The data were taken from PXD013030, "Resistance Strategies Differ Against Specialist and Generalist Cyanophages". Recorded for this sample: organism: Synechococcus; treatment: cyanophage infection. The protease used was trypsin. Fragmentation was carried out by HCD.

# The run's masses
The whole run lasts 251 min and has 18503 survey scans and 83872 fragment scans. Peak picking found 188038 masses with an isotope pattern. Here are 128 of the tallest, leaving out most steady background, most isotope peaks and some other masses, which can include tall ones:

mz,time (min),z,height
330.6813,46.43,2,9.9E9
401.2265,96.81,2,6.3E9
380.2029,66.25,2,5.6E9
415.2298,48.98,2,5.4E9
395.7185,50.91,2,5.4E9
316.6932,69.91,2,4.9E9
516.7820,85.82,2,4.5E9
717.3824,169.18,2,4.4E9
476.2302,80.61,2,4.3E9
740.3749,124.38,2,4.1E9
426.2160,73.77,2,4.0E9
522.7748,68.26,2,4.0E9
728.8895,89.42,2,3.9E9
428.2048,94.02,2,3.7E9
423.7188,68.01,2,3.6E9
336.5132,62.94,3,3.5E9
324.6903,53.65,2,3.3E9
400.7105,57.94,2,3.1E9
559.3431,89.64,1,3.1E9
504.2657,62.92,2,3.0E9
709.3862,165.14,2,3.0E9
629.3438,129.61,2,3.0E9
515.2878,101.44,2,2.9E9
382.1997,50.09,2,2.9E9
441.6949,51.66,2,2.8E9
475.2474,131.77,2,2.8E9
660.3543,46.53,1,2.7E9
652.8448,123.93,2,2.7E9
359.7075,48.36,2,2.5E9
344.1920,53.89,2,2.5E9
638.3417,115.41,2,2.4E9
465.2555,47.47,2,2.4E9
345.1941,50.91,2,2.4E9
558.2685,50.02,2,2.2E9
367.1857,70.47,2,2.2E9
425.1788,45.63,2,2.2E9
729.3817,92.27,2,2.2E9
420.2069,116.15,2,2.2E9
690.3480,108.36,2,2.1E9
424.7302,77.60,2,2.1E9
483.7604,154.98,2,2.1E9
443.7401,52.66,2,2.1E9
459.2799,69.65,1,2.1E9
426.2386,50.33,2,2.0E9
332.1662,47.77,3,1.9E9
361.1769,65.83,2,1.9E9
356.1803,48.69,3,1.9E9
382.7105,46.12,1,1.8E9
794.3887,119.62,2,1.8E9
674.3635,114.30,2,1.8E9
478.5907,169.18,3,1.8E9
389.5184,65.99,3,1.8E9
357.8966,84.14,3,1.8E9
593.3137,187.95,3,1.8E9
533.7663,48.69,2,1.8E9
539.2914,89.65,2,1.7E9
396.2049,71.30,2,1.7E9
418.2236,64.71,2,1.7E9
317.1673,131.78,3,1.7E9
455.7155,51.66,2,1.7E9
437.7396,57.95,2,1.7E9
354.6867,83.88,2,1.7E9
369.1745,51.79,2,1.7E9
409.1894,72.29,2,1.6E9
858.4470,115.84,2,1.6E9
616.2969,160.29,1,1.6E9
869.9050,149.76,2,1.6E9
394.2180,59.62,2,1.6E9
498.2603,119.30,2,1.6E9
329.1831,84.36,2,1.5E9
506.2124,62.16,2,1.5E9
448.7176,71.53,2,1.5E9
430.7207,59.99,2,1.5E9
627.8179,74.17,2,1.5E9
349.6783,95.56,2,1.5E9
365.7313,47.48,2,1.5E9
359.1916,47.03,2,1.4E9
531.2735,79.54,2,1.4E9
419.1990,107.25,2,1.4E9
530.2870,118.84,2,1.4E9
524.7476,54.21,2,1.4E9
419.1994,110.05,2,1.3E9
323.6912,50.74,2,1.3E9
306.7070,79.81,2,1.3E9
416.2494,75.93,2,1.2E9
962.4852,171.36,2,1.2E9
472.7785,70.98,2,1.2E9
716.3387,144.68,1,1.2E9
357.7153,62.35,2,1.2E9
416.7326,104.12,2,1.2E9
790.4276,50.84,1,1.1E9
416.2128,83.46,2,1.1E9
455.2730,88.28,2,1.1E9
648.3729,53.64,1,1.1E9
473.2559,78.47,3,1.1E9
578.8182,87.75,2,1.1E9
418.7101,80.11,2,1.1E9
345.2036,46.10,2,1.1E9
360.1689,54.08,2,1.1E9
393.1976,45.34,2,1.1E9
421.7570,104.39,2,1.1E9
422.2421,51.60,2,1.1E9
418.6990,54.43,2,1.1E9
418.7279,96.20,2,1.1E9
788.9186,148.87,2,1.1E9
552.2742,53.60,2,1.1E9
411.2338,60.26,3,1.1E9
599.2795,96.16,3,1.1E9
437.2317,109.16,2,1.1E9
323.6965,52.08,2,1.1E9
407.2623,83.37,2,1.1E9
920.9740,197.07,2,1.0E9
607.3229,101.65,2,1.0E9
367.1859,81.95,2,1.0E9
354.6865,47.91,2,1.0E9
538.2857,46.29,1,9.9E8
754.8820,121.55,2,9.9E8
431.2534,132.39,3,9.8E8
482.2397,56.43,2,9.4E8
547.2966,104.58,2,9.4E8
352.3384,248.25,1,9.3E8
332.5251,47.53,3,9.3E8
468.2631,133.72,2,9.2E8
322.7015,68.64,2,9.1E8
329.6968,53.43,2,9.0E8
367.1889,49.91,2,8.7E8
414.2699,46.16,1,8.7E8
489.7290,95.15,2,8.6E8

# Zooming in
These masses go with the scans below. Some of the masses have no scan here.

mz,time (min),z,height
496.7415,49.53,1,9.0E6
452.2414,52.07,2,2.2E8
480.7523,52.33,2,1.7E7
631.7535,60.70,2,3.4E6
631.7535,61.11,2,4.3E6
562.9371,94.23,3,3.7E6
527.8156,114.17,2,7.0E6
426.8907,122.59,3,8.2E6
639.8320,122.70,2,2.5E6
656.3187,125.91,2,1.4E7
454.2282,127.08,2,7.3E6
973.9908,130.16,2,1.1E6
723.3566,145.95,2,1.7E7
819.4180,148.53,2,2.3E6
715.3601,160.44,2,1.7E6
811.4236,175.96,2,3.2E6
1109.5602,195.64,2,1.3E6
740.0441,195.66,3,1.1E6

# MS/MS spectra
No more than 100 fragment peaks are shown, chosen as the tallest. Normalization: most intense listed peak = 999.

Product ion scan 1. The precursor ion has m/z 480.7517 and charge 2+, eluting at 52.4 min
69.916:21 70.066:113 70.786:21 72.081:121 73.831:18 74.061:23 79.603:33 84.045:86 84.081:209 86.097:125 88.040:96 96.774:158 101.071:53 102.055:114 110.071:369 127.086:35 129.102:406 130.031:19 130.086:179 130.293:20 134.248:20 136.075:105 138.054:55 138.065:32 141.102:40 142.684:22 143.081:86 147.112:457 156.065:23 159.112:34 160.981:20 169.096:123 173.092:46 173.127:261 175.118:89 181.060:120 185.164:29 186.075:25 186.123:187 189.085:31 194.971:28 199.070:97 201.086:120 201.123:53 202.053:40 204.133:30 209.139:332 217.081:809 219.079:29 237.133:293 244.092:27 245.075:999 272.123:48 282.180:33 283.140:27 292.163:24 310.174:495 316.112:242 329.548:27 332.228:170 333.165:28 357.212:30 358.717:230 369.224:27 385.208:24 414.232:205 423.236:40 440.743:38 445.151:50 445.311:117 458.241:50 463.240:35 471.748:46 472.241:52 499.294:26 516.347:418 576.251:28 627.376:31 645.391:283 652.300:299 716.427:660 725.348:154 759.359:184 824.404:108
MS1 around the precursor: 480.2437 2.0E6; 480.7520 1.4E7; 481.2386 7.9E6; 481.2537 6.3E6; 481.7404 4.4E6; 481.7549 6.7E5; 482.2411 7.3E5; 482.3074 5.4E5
Suggested sequence: DEAEALK(cam)K
Confidence: 0.75
Assigned peaks: immonium E-H2O (84.045) | immonium K-NH3 (84.081) | immonium L/I (86.097) | a1 (88.040) | immonium E (102.055) | y1-H2O (129.102) | y1-NH3 (130.086) | y1 (147.112) | EA-CO internal (173.092) | EA internal (201.086) | a2 (217.081) | b2 (245.075) | AEA internal (272.123) | b3 (316.112) | y2 (332.228) | y6^2+ (358.717) | AEAL internal (385.208) | y7-H2O^2+ (414.232) | y7^2+ (423.236) | b4 (445.151) | y3 (445.311) | parent-H2O^2+ (471.748) | parent-NH3^2+ (472.241) | y4 (516.347) | y5-H2O (627.376) | y5 (645.391) | y6 (716.427)

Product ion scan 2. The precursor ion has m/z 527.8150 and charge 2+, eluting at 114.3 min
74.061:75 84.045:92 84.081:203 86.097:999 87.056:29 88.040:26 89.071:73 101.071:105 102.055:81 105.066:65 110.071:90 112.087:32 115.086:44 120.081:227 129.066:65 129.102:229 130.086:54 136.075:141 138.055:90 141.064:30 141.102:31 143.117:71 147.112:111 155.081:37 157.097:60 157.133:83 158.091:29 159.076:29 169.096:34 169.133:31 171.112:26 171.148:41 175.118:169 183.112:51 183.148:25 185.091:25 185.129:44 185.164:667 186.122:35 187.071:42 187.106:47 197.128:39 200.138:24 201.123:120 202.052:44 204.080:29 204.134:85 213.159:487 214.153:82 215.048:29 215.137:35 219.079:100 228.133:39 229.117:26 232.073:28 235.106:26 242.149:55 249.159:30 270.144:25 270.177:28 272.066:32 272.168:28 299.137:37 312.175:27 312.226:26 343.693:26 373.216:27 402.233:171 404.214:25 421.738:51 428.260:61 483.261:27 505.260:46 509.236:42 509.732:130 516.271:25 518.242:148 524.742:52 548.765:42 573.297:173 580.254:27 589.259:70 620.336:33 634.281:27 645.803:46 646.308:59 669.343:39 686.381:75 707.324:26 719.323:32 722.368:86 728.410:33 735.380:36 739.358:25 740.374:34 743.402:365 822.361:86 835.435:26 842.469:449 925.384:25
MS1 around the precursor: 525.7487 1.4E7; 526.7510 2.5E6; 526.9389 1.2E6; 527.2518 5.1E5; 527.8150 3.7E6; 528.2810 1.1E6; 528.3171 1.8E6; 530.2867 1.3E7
Suggested sequence: LVVGLGNPGTK
Confidence: 0.98
Assigned peaks: immonium T (74.061) | immonium K-NH3 (84.081) | immonium L/I (86.097) | immonium N (87.056) | y1-H2O (129.102) | y1-NH3 (130.086) | GT-H2O internal (141.064) | GL-CO internal (143.117) | y1 (147.112) | PG internal (155.081) | VG internal (157.097) | GT internal (159.076) | GL internal (171.112) | a2 (185.164) | b2 (213.159) | GLG internal (228.133) | VGL internal (270.177) | b3 (312.226) | y7^2+ (343.693) | y4 (402.233) | y9^2+ (421.738) | y5 (516.271) | y6 (573.297) | y7 (686.381) | y8 (743.402) | y9 (842.469)

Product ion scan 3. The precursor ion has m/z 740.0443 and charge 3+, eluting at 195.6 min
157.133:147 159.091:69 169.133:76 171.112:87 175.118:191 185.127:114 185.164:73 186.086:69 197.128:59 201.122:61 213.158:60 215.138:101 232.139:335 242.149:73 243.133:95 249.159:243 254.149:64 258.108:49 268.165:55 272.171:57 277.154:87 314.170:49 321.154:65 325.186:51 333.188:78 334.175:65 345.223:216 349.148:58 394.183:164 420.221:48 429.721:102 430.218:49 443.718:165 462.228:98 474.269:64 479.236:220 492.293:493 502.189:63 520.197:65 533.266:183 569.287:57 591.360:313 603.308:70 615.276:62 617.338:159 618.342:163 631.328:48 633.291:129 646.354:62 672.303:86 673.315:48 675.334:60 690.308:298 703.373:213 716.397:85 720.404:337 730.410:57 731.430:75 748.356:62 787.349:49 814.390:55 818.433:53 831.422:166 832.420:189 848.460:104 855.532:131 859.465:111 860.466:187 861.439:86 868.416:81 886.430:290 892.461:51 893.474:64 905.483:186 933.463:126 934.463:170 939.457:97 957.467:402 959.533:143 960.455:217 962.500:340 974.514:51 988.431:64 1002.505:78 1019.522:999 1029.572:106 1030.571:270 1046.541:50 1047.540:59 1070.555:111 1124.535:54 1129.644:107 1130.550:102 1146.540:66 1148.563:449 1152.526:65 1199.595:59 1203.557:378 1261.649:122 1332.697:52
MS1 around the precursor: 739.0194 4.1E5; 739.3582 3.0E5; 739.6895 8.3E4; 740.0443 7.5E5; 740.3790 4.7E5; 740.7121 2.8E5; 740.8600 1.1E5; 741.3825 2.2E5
Suggested sequence: LGM(ox)SDLGPVALEGGGQEVFLGR
Confidence: 0.99
Assigned peaks: AL-CO internal (157.133) | PV-CO internal (169.133) | b2 (171.112) | y1 (175.118) | AL internal (185.127) | GQ internal (186.086) | PV internal (197.128) | LE-CO internal (215.138) | y2 (232.139) | LE internal (243.133) | b3-CH4SO (254.149) | QE internal (258.108) | LGP internal (268.165) | ALE internal (314.170) | GPVA internal (325.186) | y3 (345.223) | y4 (492.293) | b5-H2O (502.189) | b6-CH4SO (569.287) | y5 (591.360) | b6-H2O (615.276) | y12^2+ (631.328) | b6 (633.291) | b7-H2O (672.303) | b7 (690.308) | y6-NH3 (703.373) | y6 (720.404) | y7 (848.460) | b9-H2O (868.416) | b9 (886.430) | b10-CH4SO (893.474) | y8 (905.483) | b10-H2O (939.457) | b10 (957.467) | y9 (962.500) | y10-NH3 (1002.505) | y10 (1019.522) | b11 (1070.555) | y11-H2O (1130.550) | y11 (1148.563) | b12 (1199.595) | y12 (1261.649) | y13 (1332.697)
Likely also present: VDGTSPYPTSYLTEGLAEASR, 3+, precursor 738.69. Ions: y3 (333.188) | y4 (462.228) | y5 (533.266) | y6 (646.354) | y9 (933.463) | y10 (1046.541)

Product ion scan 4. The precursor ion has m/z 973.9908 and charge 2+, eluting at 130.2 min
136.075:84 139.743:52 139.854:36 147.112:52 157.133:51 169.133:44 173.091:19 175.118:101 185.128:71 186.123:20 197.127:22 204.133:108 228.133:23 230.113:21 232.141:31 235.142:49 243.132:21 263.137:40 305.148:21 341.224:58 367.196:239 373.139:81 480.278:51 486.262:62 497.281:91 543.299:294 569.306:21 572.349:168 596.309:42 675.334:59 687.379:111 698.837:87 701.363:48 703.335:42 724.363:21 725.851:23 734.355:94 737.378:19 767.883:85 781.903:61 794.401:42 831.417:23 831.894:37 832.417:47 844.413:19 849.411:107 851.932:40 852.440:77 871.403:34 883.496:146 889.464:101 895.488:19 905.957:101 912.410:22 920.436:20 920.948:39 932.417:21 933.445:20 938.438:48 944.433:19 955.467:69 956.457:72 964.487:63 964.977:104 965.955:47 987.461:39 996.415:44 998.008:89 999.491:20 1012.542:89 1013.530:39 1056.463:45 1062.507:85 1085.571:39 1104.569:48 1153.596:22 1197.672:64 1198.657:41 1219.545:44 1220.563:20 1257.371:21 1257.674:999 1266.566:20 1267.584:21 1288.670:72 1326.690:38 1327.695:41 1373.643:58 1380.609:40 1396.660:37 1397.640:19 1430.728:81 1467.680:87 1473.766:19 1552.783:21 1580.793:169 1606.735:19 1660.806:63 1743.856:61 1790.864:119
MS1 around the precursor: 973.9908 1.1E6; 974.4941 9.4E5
Suggested sequence: LARPELSQEENEAIYGK
Confidence: 0.99
Assigned peaks: immonium Y (136.075) | y1 (147.112) | a2 (157.133) | b2 (185.128) | y2-H2O (186.123) | y2 (204.133) | b3 (341.224) | y3 (367.196) | y4 (480.278) | b12^2+ (698.837) | b13-NH3^2+ (725.851) | b13^2+ (734.355) | b14-H2O^2+ (781.903) | y7 (794.401) | b8 (895.488) | parent-H2O^2+ (964.977) | b10 (1153.596) | y11 (1267.584) | b12 (1396.660) | b13 (1467.680) | a14 (1552.783) | b14 (1580.793) | y14 (1606.735) | b15 (1743.856)

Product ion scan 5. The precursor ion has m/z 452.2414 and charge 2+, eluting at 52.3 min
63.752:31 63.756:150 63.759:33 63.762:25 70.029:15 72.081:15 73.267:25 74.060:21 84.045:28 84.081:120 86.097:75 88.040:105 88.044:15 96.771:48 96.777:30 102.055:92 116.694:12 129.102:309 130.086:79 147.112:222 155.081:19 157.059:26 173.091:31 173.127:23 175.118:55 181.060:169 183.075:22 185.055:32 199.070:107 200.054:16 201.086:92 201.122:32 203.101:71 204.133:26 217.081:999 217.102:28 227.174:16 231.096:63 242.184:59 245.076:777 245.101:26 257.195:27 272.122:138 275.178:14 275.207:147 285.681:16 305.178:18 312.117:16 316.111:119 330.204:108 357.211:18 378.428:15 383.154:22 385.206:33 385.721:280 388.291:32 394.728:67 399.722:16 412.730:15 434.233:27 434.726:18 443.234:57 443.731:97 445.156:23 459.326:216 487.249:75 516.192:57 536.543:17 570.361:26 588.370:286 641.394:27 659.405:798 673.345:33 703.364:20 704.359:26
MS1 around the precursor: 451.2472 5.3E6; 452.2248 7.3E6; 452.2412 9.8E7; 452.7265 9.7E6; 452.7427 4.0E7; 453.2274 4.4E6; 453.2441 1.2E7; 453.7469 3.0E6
Suggested sequence: DEAEALKK
Confidence: 0.99
Assigned peaks: immonium E-H2O (84.045) | immonium K-NH3 (84.081) | immonium L/I (86.097) | a1 (88.040) | immonium E (102.055) | y1-H2O (129.102) | y1-NH3 (130.086) | y1 (147.112) | EA-CO internal (173.091) | EA-H2O internal (183.075) | EA internal (201.086) | a2 (217.081) | LK internal (242.184) | b2 (245.076) | y2-H2O (257.195) | AEA internal (272.122) | y2 (275.207) | y5-H2O^2+ (285.681) | b3 (316.111) | y6^2+ (330.204) | AEAL internal (385.206) | y7-H2O^2+ (385.721) | y3 (388.291) | y7^2+ (394.728) | parent-H2O^2+ (443.234) | parent-NH3^2+ (443.731) | b4 (445.156) | y4 (459.326) | b5 (516.192) | y5-H2O (570.361) | y5 (588.370) | y6-H2O (641.394) | y6 (659.405)

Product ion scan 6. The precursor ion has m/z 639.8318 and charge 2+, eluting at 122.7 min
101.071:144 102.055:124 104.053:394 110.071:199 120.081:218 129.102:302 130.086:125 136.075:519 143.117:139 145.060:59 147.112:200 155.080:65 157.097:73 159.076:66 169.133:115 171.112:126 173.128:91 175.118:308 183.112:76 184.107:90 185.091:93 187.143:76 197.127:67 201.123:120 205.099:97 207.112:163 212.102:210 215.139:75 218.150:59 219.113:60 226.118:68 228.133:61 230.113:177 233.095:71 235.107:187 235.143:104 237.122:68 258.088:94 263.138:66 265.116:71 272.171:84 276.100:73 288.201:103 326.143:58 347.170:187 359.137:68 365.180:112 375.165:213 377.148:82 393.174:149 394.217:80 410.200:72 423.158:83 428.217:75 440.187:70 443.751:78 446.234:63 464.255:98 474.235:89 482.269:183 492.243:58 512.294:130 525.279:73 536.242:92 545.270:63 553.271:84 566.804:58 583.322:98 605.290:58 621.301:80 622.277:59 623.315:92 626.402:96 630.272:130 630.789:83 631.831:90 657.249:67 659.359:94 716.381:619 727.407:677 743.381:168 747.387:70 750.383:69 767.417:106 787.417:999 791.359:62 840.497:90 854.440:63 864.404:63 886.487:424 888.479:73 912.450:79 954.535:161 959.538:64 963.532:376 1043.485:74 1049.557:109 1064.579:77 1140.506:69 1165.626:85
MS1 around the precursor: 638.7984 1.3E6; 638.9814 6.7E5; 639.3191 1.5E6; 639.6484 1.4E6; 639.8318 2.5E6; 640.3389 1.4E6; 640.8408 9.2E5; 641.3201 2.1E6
Suggested sequence: AGTYVAGFSHLR
Confidence: 0.99
Assigned peaks: a2 (101.071) | immonium H (110.071) | immonium F (120.081) | immonium Y (136.075) | y1 (175.118) | b3-H2O (212.102) | VAG internal (228.133) | b3 (230.113) | y2 (288.201) | a4 (365.180) | b4-H2O (375.165) | b4 (393.174) | y7^2+ (394.217) | y8^2+ (443.751) | b5-H2O (474.235) | b5 (492.243) | y4 (512.294) | y9^2+ (525.279) | b6-H2O (545.270) | y5 (659.359) | y6 (716.381) | y7 (787.417) | y8 (886.487) | y9 (1049.557)

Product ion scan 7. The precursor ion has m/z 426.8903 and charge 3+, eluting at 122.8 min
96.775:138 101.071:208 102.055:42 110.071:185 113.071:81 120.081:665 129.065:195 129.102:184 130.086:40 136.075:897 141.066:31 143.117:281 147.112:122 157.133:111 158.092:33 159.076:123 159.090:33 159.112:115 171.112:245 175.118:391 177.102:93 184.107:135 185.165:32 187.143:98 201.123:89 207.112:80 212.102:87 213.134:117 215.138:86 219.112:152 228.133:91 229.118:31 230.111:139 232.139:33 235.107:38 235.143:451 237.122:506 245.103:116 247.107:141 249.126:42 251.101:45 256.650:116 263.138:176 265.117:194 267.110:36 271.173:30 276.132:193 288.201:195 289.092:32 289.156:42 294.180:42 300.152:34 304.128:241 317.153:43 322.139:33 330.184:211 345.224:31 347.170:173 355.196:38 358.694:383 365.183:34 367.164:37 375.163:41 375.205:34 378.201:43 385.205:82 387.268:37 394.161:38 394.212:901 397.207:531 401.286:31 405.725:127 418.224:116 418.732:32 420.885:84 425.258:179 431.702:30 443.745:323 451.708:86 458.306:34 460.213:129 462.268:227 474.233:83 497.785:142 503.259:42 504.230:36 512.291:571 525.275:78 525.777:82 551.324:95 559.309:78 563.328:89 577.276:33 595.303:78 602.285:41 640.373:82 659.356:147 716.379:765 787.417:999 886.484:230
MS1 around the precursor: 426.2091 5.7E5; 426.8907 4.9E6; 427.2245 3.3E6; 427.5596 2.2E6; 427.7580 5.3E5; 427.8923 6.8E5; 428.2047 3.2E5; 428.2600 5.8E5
Same neutral mass as scan 6, at another charge and at about the same time. Recurring here: scan 6's y4, y5, y6, y7, y7^2+, y8, y8^2+ and y9^2+.
Suggested sequence: AGTYVAGFSHLR
Confidence: 0.99
Assigned peaks: a2 (101.071) | immonium H (110.071) | immonium F (120.081) | b2 (129.065) | immonium Y (136.075) | GT-H2O internal (141.066) | VA-CO internal (143.117) | y1-NH3 (158.092) | GT internal (159.076) | VA internal (171.112) | y1 (175.118) | FS-CO internal (207.112) | b3-H2O (212.102) | y3^2+ (213.134) | VAG internal (228.133) | b3 (230.111) | FS internal (235.107) | YV-CO internal (235.143) | TY-CO internal (237.122) | TY-H2O internal (247.107) | y4^2+ (256.650) | YV internal (263.138) | TY internal (265.117) | y2-NH3 (271.173) | AGF internal (276.132) | y2 (288.201) | GTY-H2O internal (304.128) | GTY internal (322.139) | y5^2+ (330.184) | y6^2+ (358.694) | b4-H2O (375.163) | y7-H2O^2+ (385.205) | y7^2+ (394.212) | parent-H2O^3+ (420.885) | y3 (425.258) | y8^2+ (443.745) | b5-H2O (474.233) | y4 (512.291) | y9^2+ (525.275) | y9^2+ isotope (525.777) | y11-H2O^2+ (595.303) | b7-H2O (602.285) | y5 (659.356) | y6 (716.379) | y7 (787.417) | y8 (886.484)

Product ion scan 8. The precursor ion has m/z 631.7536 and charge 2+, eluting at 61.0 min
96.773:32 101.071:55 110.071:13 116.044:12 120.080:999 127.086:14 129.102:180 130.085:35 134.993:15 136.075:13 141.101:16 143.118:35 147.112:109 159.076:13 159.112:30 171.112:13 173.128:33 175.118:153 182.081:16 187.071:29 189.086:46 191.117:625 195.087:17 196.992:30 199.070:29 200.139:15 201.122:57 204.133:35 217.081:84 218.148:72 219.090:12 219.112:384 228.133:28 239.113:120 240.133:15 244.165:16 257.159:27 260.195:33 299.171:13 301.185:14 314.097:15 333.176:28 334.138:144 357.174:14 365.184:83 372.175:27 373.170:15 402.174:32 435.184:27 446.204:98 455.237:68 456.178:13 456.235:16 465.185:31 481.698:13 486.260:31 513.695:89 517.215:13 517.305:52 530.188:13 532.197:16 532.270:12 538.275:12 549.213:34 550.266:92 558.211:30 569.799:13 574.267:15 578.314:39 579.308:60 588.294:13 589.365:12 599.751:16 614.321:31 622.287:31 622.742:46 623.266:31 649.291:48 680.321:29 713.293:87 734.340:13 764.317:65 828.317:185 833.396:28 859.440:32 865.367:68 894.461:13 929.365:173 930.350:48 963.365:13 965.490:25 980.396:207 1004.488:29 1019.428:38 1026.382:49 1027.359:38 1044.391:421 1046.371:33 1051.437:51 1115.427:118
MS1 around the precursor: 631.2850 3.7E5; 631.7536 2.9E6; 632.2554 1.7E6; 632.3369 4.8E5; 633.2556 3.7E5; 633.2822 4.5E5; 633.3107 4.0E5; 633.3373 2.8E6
Suggested sequence: FADTDM(diox)GQM(ox)AK
Confidence: 0.90
Assigned peaks: immonium Q (101.071) | immonium F (120.080) | y1-H2O (129.102) | y1-NH3 (130.085) | y1 (147.112) | AD-CO internal (159.076) | AD internal (187.071) | DT-CO internal (189.086) | a2 (191.117) | DT-H2O internal (199.070) | y2-H2O (200.139) | y2-NH3 (201.122) | DT internal (217.081) | y2 (218.148) | b2 (219.112) | y3-CH4SO (301.185) | b3 (334.138) | y3 (365.184) | b4 (435.184) | y8-H2O^2+ (456.178) | y8^2+ (465.185) | y9-H2O^2+ (513.695) | b5-H2O (532.197) | y10-H2O^2+ (549.213) | y5 (550.266) | y10^2+ (558.211) | parent-CH4SO^2+ (599.751) | parent-H2O^2+ (622.742) | y6-CH4SO (649.291) | y6 (713.293) | y7-CH4SO (764.317) | y7 (828.317) | y8-CH4SO (865.367) | y8 (929.365) | y9-CH4SO (980.396) | y9-H2O (1026.382) | y9 (1044.391) | y10-CH4SO (1051.437) | y10 (1115.427)

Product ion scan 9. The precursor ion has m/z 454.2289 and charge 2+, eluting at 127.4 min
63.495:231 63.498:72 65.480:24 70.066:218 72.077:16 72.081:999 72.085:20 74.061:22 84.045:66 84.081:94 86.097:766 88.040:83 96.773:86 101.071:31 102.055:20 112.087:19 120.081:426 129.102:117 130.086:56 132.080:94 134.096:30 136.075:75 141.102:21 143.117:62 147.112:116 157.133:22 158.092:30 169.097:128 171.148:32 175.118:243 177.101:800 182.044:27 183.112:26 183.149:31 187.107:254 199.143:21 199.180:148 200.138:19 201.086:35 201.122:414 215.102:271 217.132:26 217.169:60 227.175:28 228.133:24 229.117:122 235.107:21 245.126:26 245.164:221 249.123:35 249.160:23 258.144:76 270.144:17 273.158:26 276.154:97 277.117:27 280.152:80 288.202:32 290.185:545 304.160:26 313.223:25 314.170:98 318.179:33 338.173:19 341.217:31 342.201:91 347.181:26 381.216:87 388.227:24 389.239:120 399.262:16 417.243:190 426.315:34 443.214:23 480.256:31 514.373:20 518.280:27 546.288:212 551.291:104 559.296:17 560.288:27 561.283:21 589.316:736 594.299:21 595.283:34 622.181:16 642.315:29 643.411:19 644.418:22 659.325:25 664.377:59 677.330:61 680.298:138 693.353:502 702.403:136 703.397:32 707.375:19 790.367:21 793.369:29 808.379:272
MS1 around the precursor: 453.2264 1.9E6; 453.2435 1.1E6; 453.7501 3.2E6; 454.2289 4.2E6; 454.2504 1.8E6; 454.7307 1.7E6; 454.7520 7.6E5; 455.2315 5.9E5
Suggested sequence: VDFELER
Confidence: 0.99
Assigned peaks: immonium V (72.081) | immonium E-H2O (84.045) | immonium L/I (86.097) | immonium D (88.040) | immonium E (102.055) | immonium R-NH3 (112.087) | immonium F (120.081) | y1-NH3 (158.092) | y1 (175.118) | a2 (187.107) | b2 (215.102) | y2 (304.160) | y5-H2O^2+ (338.173) | y5^2+ (347.181) | y3 (417.243) | y4 (546.288) | y5 (693.353) | y6-H2O (790.367) | y6 (808.379)

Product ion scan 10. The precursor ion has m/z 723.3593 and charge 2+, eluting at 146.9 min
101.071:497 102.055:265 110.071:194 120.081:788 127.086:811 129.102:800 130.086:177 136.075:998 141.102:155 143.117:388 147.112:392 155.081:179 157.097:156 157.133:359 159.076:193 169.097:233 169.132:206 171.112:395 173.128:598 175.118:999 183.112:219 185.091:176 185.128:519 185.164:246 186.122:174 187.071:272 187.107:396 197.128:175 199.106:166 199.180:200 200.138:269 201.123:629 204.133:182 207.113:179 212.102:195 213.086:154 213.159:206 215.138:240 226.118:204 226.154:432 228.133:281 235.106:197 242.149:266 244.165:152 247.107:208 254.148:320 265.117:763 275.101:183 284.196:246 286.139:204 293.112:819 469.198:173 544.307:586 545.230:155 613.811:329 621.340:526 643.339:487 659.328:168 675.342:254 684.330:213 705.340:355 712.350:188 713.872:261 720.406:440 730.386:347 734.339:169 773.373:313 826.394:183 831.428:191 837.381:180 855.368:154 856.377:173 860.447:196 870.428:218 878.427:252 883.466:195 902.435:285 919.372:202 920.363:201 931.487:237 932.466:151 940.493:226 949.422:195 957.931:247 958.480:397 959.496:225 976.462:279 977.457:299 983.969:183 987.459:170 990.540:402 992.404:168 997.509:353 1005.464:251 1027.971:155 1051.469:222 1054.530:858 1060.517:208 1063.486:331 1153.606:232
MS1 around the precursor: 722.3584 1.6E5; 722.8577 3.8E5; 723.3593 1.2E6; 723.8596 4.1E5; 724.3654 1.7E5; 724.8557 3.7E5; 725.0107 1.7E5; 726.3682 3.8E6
Suggested sequence: EYVGGGYVTVM(ox)VR
Confidence: 0.99
Assigned peaks: a1 (102.055) | immonium Y (136.075) | y1 (175.118) | a2 (265.117) | b2-H2O (275.101) | b2 (293.112) | b6-H2O (545.230) | y5 (621.340) | y6 (720.406) | y7 (883.466) | y8 (940.493) | y10-CH4SO (990.540) | y9 (997.509) | y10 (1054.530) | y11 (1153.606)

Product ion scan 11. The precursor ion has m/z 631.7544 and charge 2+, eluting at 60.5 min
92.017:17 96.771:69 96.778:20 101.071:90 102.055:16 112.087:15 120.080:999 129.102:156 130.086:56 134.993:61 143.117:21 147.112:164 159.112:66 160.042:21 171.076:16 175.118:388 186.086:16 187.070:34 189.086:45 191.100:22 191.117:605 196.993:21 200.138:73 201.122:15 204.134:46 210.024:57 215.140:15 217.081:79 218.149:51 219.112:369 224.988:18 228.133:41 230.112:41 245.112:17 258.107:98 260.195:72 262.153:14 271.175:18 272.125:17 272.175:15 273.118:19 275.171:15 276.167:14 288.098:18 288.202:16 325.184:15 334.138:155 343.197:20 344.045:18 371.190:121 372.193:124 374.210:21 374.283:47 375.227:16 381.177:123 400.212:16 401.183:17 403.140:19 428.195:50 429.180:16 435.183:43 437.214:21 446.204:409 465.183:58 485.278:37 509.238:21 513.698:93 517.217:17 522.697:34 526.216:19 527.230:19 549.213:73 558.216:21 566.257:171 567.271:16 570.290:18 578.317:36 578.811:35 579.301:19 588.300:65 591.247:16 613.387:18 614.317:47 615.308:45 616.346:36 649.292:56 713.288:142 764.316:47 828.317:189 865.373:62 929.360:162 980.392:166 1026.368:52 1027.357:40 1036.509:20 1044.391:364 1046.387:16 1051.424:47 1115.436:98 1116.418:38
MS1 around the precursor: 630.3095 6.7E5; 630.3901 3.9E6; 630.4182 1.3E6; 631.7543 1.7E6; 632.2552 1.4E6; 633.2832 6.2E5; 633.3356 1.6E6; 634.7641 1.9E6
Same precursor as scan 8 and at about the same time. A modification may sit on another residue here, which would move the fragments between the two sites. Recurring here: that scan's y2, y6, y7, y8, y8^2+, y9, y10 and y10^2+.
Suggested sequence: FADTDM(ox)GQM(diox)AK
Confidence: 0.90
Assigned peaks: immonium Q (101.071) | immonium F (120.080) | y1-H2O (129.102) | y1-NH3 (130.086) | y1 (147.112) | GQ internal (186.086) | AD internal (187.070) | DT-CO internal (189.086) | a2 (191.117) | y2-H2O (200.138) | y2-NH3 (201.122) | DT internal (217.081) | y2 (218.149) | b2 (219.112) | b3 (334.138) | y3 (381.177) | ADTD internal (403.140) | b4 (435.183) | y8^2+ (465.183) | y4 (509.238) | y9-H2O^2+ (513.698) | y9^2+ (522.697) | y10-CH4SO^2+ (526.216) | y10-H2O^2+ (549.213) | y10^2+ (558.216) | y5 (566.257) | y6-CH4SO (649.292) | y6 (713.288) | y7-CH4SO (764.316) | y7 (828.317) | y8 (929.360) | y9-CH4SO (980.392) | y9-H2O (1026.368) | b9-H2O (1027.357) | y9 (1044.391) | y10-CH4SO (1051.424) | y10 (1115.436)

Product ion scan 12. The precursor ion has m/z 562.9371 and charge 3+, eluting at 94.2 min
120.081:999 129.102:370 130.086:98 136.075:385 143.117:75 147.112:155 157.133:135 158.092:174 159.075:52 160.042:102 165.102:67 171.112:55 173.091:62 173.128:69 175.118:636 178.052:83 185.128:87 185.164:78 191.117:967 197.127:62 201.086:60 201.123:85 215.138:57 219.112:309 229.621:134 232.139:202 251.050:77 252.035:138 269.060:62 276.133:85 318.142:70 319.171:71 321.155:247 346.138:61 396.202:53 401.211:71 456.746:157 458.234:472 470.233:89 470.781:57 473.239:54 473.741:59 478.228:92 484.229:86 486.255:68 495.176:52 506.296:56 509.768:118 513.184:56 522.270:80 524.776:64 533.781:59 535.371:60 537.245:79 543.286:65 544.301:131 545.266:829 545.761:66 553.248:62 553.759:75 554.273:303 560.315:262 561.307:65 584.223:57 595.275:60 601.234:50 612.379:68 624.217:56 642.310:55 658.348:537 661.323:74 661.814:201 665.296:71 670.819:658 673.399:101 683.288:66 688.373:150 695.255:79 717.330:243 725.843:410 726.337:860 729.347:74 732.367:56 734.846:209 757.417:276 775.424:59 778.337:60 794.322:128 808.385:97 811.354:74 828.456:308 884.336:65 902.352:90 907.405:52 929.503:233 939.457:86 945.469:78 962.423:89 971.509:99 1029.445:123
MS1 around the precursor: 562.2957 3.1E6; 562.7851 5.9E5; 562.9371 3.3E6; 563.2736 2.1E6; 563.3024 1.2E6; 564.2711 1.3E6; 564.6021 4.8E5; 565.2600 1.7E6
Suggested sequence: AFQGGC(cam)HTAVISPEGR
Confidence: 0.99
Assigned peaks: immonium F (120.081) | AV-CO internal (143.117) | y1-NH3 (158.092) | AV internal (171.112) | TA internal (173.091) | IS-CO internal (173.128) | y1 (175.118) | a2 (191.117) | IS internal (201.123) | b2 (219.112) | y4^2+ (229.621) | y2 (232.139) | FQ internal (276.133) | y4 (458.234) | y10-H2O^2+ (524.776) | y10^2+ (533.781) | y5 (545.266) | y12^2+ (642.310) | y6 (658.348) | y13-H2O^2+ (661.814) | y13^2+ (670.819) | y14-H2O^2+ (725.843) | y14-NH3^2+ (726.337) | y14^2+ (734.846) | y7 (757.417) | y15^2+ (808.385) | y8 (828.456) | y9 (929.503) | b10 (1029.445)

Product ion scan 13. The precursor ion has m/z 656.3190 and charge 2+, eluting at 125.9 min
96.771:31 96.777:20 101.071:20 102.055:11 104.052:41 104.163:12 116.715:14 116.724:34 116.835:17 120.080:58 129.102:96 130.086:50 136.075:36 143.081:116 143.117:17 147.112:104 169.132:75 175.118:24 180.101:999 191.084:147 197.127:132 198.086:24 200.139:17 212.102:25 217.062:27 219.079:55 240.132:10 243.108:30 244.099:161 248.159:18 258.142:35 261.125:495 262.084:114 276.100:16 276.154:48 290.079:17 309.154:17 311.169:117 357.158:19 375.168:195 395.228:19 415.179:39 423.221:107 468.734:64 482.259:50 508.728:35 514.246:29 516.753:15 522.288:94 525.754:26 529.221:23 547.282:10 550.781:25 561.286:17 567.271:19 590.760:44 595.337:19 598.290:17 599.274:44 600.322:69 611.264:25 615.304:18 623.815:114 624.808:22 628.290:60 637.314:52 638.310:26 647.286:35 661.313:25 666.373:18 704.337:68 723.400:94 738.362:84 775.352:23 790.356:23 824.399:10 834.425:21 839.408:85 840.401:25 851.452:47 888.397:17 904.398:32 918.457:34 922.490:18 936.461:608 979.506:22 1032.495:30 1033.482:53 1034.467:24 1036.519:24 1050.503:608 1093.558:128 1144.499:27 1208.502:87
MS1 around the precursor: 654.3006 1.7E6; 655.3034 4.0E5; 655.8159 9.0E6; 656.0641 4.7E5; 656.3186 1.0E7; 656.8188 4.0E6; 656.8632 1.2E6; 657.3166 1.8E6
Suggested sequence: SMGGGAQGALSFTK
Confidence: 0.90
Assigned peaks: immonium Q (101.071) | immonium M (104.052) | immonium F (120.080) | y1-H2O (129.102) | y1-NH3 (130.086) | y1 (147.112) | a2 (191.084) | b2 (219.079) | y2 (248.159) | b3 (276.100) | y3 (395.228) | y4 (482.259) | y12^2+ (547.282) | y5 (595.337) | y6 (666.373) | y7 (723.400) | y8-NH3 (834.425) | y8 (851.452) | y9 (922.490) | y10 (979.506) | y12 (1093.558)
Likely also present: LM(ox)NPTTDVFEK, 2+, precursor 655.82. Ions: b2 (261.125) | y2 (276.154) | b3 (375.168) | y3 (423.221) | y4 (522.288) | y5 (637.314) | y6 (738.362) | y7 (839.408) | y8 (936.461) | y9 (1050.503)

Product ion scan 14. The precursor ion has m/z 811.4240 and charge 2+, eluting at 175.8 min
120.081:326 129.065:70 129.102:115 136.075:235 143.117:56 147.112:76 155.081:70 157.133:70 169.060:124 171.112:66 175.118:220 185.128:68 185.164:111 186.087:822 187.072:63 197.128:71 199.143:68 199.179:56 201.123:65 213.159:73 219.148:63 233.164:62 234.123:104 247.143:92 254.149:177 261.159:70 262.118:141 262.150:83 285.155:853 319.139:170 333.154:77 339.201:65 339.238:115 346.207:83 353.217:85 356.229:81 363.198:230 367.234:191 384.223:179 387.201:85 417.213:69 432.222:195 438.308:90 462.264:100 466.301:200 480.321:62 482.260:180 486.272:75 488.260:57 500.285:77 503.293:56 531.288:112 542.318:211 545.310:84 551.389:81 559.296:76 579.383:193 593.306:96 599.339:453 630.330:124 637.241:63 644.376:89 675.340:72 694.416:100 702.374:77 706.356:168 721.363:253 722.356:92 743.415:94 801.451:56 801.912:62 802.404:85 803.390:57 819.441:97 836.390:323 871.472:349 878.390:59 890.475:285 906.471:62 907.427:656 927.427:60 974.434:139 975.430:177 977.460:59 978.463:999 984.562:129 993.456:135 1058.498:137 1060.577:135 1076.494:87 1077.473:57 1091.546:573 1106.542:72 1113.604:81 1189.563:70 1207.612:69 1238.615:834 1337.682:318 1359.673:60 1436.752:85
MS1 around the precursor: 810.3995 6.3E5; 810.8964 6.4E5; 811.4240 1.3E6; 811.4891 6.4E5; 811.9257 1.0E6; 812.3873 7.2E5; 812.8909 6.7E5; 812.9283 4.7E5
Suggested sequence: GQVVFLAADQMVTSR
Confidence: 0.99
Assigned peaks: immonium F (120.081) | LA-CO internal (157.133) | b2-NH3 (169.060) | y1 (175.118) | LA internal (185.128) | b2 (186.087) | AD internal (187.072) | VV internal (199.143) | VT internal (201.123) | VF-CO internal (219.148) | FL-CO internal (233.164) | VF internal (247.143) | FL internal (261.159) | y2 (262.150) | b3 (285.155) | a4 (356.229) | y3 (363.198) | b4 (384.223) | y4 (462.264) | a5 (503.293) | b5 (531.288) | y5 (593.306) | b6 (644.376) | y6 (721.363) | y7 (836.390) | y8 (907.427) | y9 (978.463) | y10 (1091.546) | y11 (1238.615) | y12 (1337.682) | y13 (1436.752)

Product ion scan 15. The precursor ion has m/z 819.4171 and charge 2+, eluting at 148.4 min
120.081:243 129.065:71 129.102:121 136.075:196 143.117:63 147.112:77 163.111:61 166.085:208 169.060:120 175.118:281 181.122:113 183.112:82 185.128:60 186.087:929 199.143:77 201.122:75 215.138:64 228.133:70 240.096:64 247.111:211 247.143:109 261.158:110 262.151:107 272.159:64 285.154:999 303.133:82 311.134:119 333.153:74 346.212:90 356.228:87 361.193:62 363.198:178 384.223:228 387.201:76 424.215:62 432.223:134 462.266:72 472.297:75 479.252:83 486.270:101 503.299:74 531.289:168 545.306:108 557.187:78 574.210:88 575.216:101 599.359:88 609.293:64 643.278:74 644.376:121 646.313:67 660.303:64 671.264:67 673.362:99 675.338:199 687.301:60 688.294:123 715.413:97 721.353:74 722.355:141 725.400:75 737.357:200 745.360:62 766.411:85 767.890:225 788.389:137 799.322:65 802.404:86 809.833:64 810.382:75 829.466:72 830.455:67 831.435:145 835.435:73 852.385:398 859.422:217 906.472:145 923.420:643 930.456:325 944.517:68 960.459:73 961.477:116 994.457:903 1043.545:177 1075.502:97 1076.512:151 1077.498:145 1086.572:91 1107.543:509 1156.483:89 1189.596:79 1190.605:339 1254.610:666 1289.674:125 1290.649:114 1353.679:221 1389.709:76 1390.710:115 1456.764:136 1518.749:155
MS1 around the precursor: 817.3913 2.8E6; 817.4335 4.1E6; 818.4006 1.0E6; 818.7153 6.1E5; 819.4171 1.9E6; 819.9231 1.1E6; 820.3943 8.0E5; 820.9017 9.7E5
Against scan 14, the neutral mass is about 15.99 Da heavier. Shared peaks include scan 14's b3, b4, b5, b6, y1, y2, y3 and y4. Moved by the same mass: scan 14's y6 to 737.357, y7 to 852.385, y8 to 923.420, y9 to 994.457, y10 to 1107.543.
Suggested sequence: GQVVFLAADQM(ox)VTSR
Confidence: 0.99
Assigned peaks: immonium F (120.081) | b2-NH3 (169.060) | y1 (175.118) | VT-H2O internal (183.112) | LA internal (185.128) | b2 (186.087) | VV internal (199.143) | VT internal (201.122) | QV internal (228.133) | M(ox)V internal (247.111) | VF internal (247.143) | FL internal (261.158) | y2 (262.151) | b3 (285.154) | VVF internal (346.212) | a4 (356.228) | y3 (363.198) | b4 (384.223) | y4 (462.266) | a5 (503.299) | b5 (531.289) | y5-CH4SO (545.306) | b6 (644.376) | y6-CH4SO (673.362) | b7 (715.413) | y6 (737.357) | y7-CH4SO (788.389) | y7 (852.385) | y8-CH4SO (859.422) | y8 (923.420) | y9-CH4SO (930.456) | y9 (994.457) | y10-CH4SO (1043.545) | y10 (1107.543) | y11-CH4SO (1190.605) | y11 (1254.610) | y12-CH4SO (1289.674) | y12 (1353.679)

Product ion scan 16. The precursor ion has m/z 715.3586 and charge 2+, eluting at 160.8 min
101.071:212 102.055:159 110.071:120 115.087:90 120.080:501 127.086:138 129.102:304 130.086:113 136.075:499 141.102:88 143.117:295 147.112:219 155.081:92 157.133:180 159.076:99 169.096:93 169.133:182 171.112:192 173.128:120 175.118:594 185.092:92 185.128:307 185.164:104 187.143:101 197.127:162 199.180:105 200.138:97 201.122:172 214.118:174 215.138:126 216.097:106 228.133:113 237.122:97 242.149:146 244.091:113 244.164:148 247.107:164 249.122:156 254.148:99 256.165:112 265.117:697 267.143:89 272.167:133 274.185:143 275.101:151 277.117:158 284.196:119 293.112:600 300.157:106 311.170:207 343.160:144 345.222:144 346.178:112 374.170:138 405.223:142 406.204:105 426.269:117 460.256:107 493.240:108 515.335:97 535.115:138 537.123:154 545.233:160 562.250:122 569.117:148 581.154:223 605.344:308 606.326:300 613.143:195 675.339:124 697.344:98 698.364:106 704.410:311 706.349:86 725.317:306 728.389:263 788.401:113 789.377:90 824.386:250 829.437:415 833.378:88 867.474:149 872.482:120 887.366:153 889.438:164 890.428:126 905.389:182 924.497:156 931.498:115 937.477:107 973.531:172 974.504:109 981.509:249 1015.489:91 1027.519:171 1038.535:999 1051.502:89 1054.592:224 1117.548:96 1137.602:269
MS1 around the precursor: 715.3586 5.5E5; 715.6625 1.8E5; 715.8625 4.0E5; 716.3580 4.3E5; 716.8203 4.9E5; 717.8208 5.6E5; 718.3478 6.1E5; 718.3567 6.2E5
Relative to scan 10, this peptide measures about 16.00 Da lighter. Shared peaks include that scan's b2 and y1. Shifted by that mass: scan 10's y5 to 605.344, y6 to 704.410, y7 to 867.474, y8 to 924.497, y9 to 981.509.
Suggested sequence: EYVGGGYVTVMVR
Confidence: 0.99
Assigned peaks: a1 (102.055) | immonium Y (136.075) | y1 (175.118) | VGG internal (214.118) | a2 (265.117) | y2 (274.185) | b2-H2O (275.101) | b2 (293.112) | b3-H2O (374.170) | y3 (405.223) | b6-H2O (545.233) | y5 (605.344) | y6 (704.410) | parent-H2O^2+ (706.349) | y7 (867.474) | y8 (924.497) | y9 (981.509) | y10 (1038.535) | y11 (1137.602)

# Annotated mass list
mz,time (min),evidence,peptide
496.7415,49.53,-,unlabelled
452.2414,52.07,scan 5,DEAEALKK
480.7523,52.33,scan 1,DEAEALK(cam)K (uncertain)
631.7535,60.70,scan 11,FADTDM(ox)GQM(diox)AK
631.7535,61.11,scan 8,FADTDM(diox)GQM(ox)AK
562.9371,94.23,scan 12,AFQGGC(cam)HTAVISPEGR
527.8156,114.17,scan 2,LVVGLGNPGTK
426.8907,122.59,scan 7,AGTYVAGFSHLR
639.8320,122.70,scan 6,AGTYVAGFSHLR
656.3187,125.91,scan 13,SMGGGAQGALSFTK
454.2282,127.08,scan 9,VDFELER
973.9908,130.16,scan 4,LARPELSQEENEAIYGK
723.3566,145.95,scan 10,EYVGGGYVTVM(ox)VR
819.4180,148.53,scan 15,GQVVFLAADQM(ox)VTSR
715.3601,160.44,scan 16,EYVGGGYVTVMVR
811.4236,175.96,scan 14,GQVVFLAADQMVTSR
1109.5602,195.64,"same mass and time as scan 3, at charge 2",LGM(ox)SDLGPVALEGGGQEVFLGR
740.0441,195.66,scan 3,LGM(ox)SDLGPVALEGGGQEVFLGR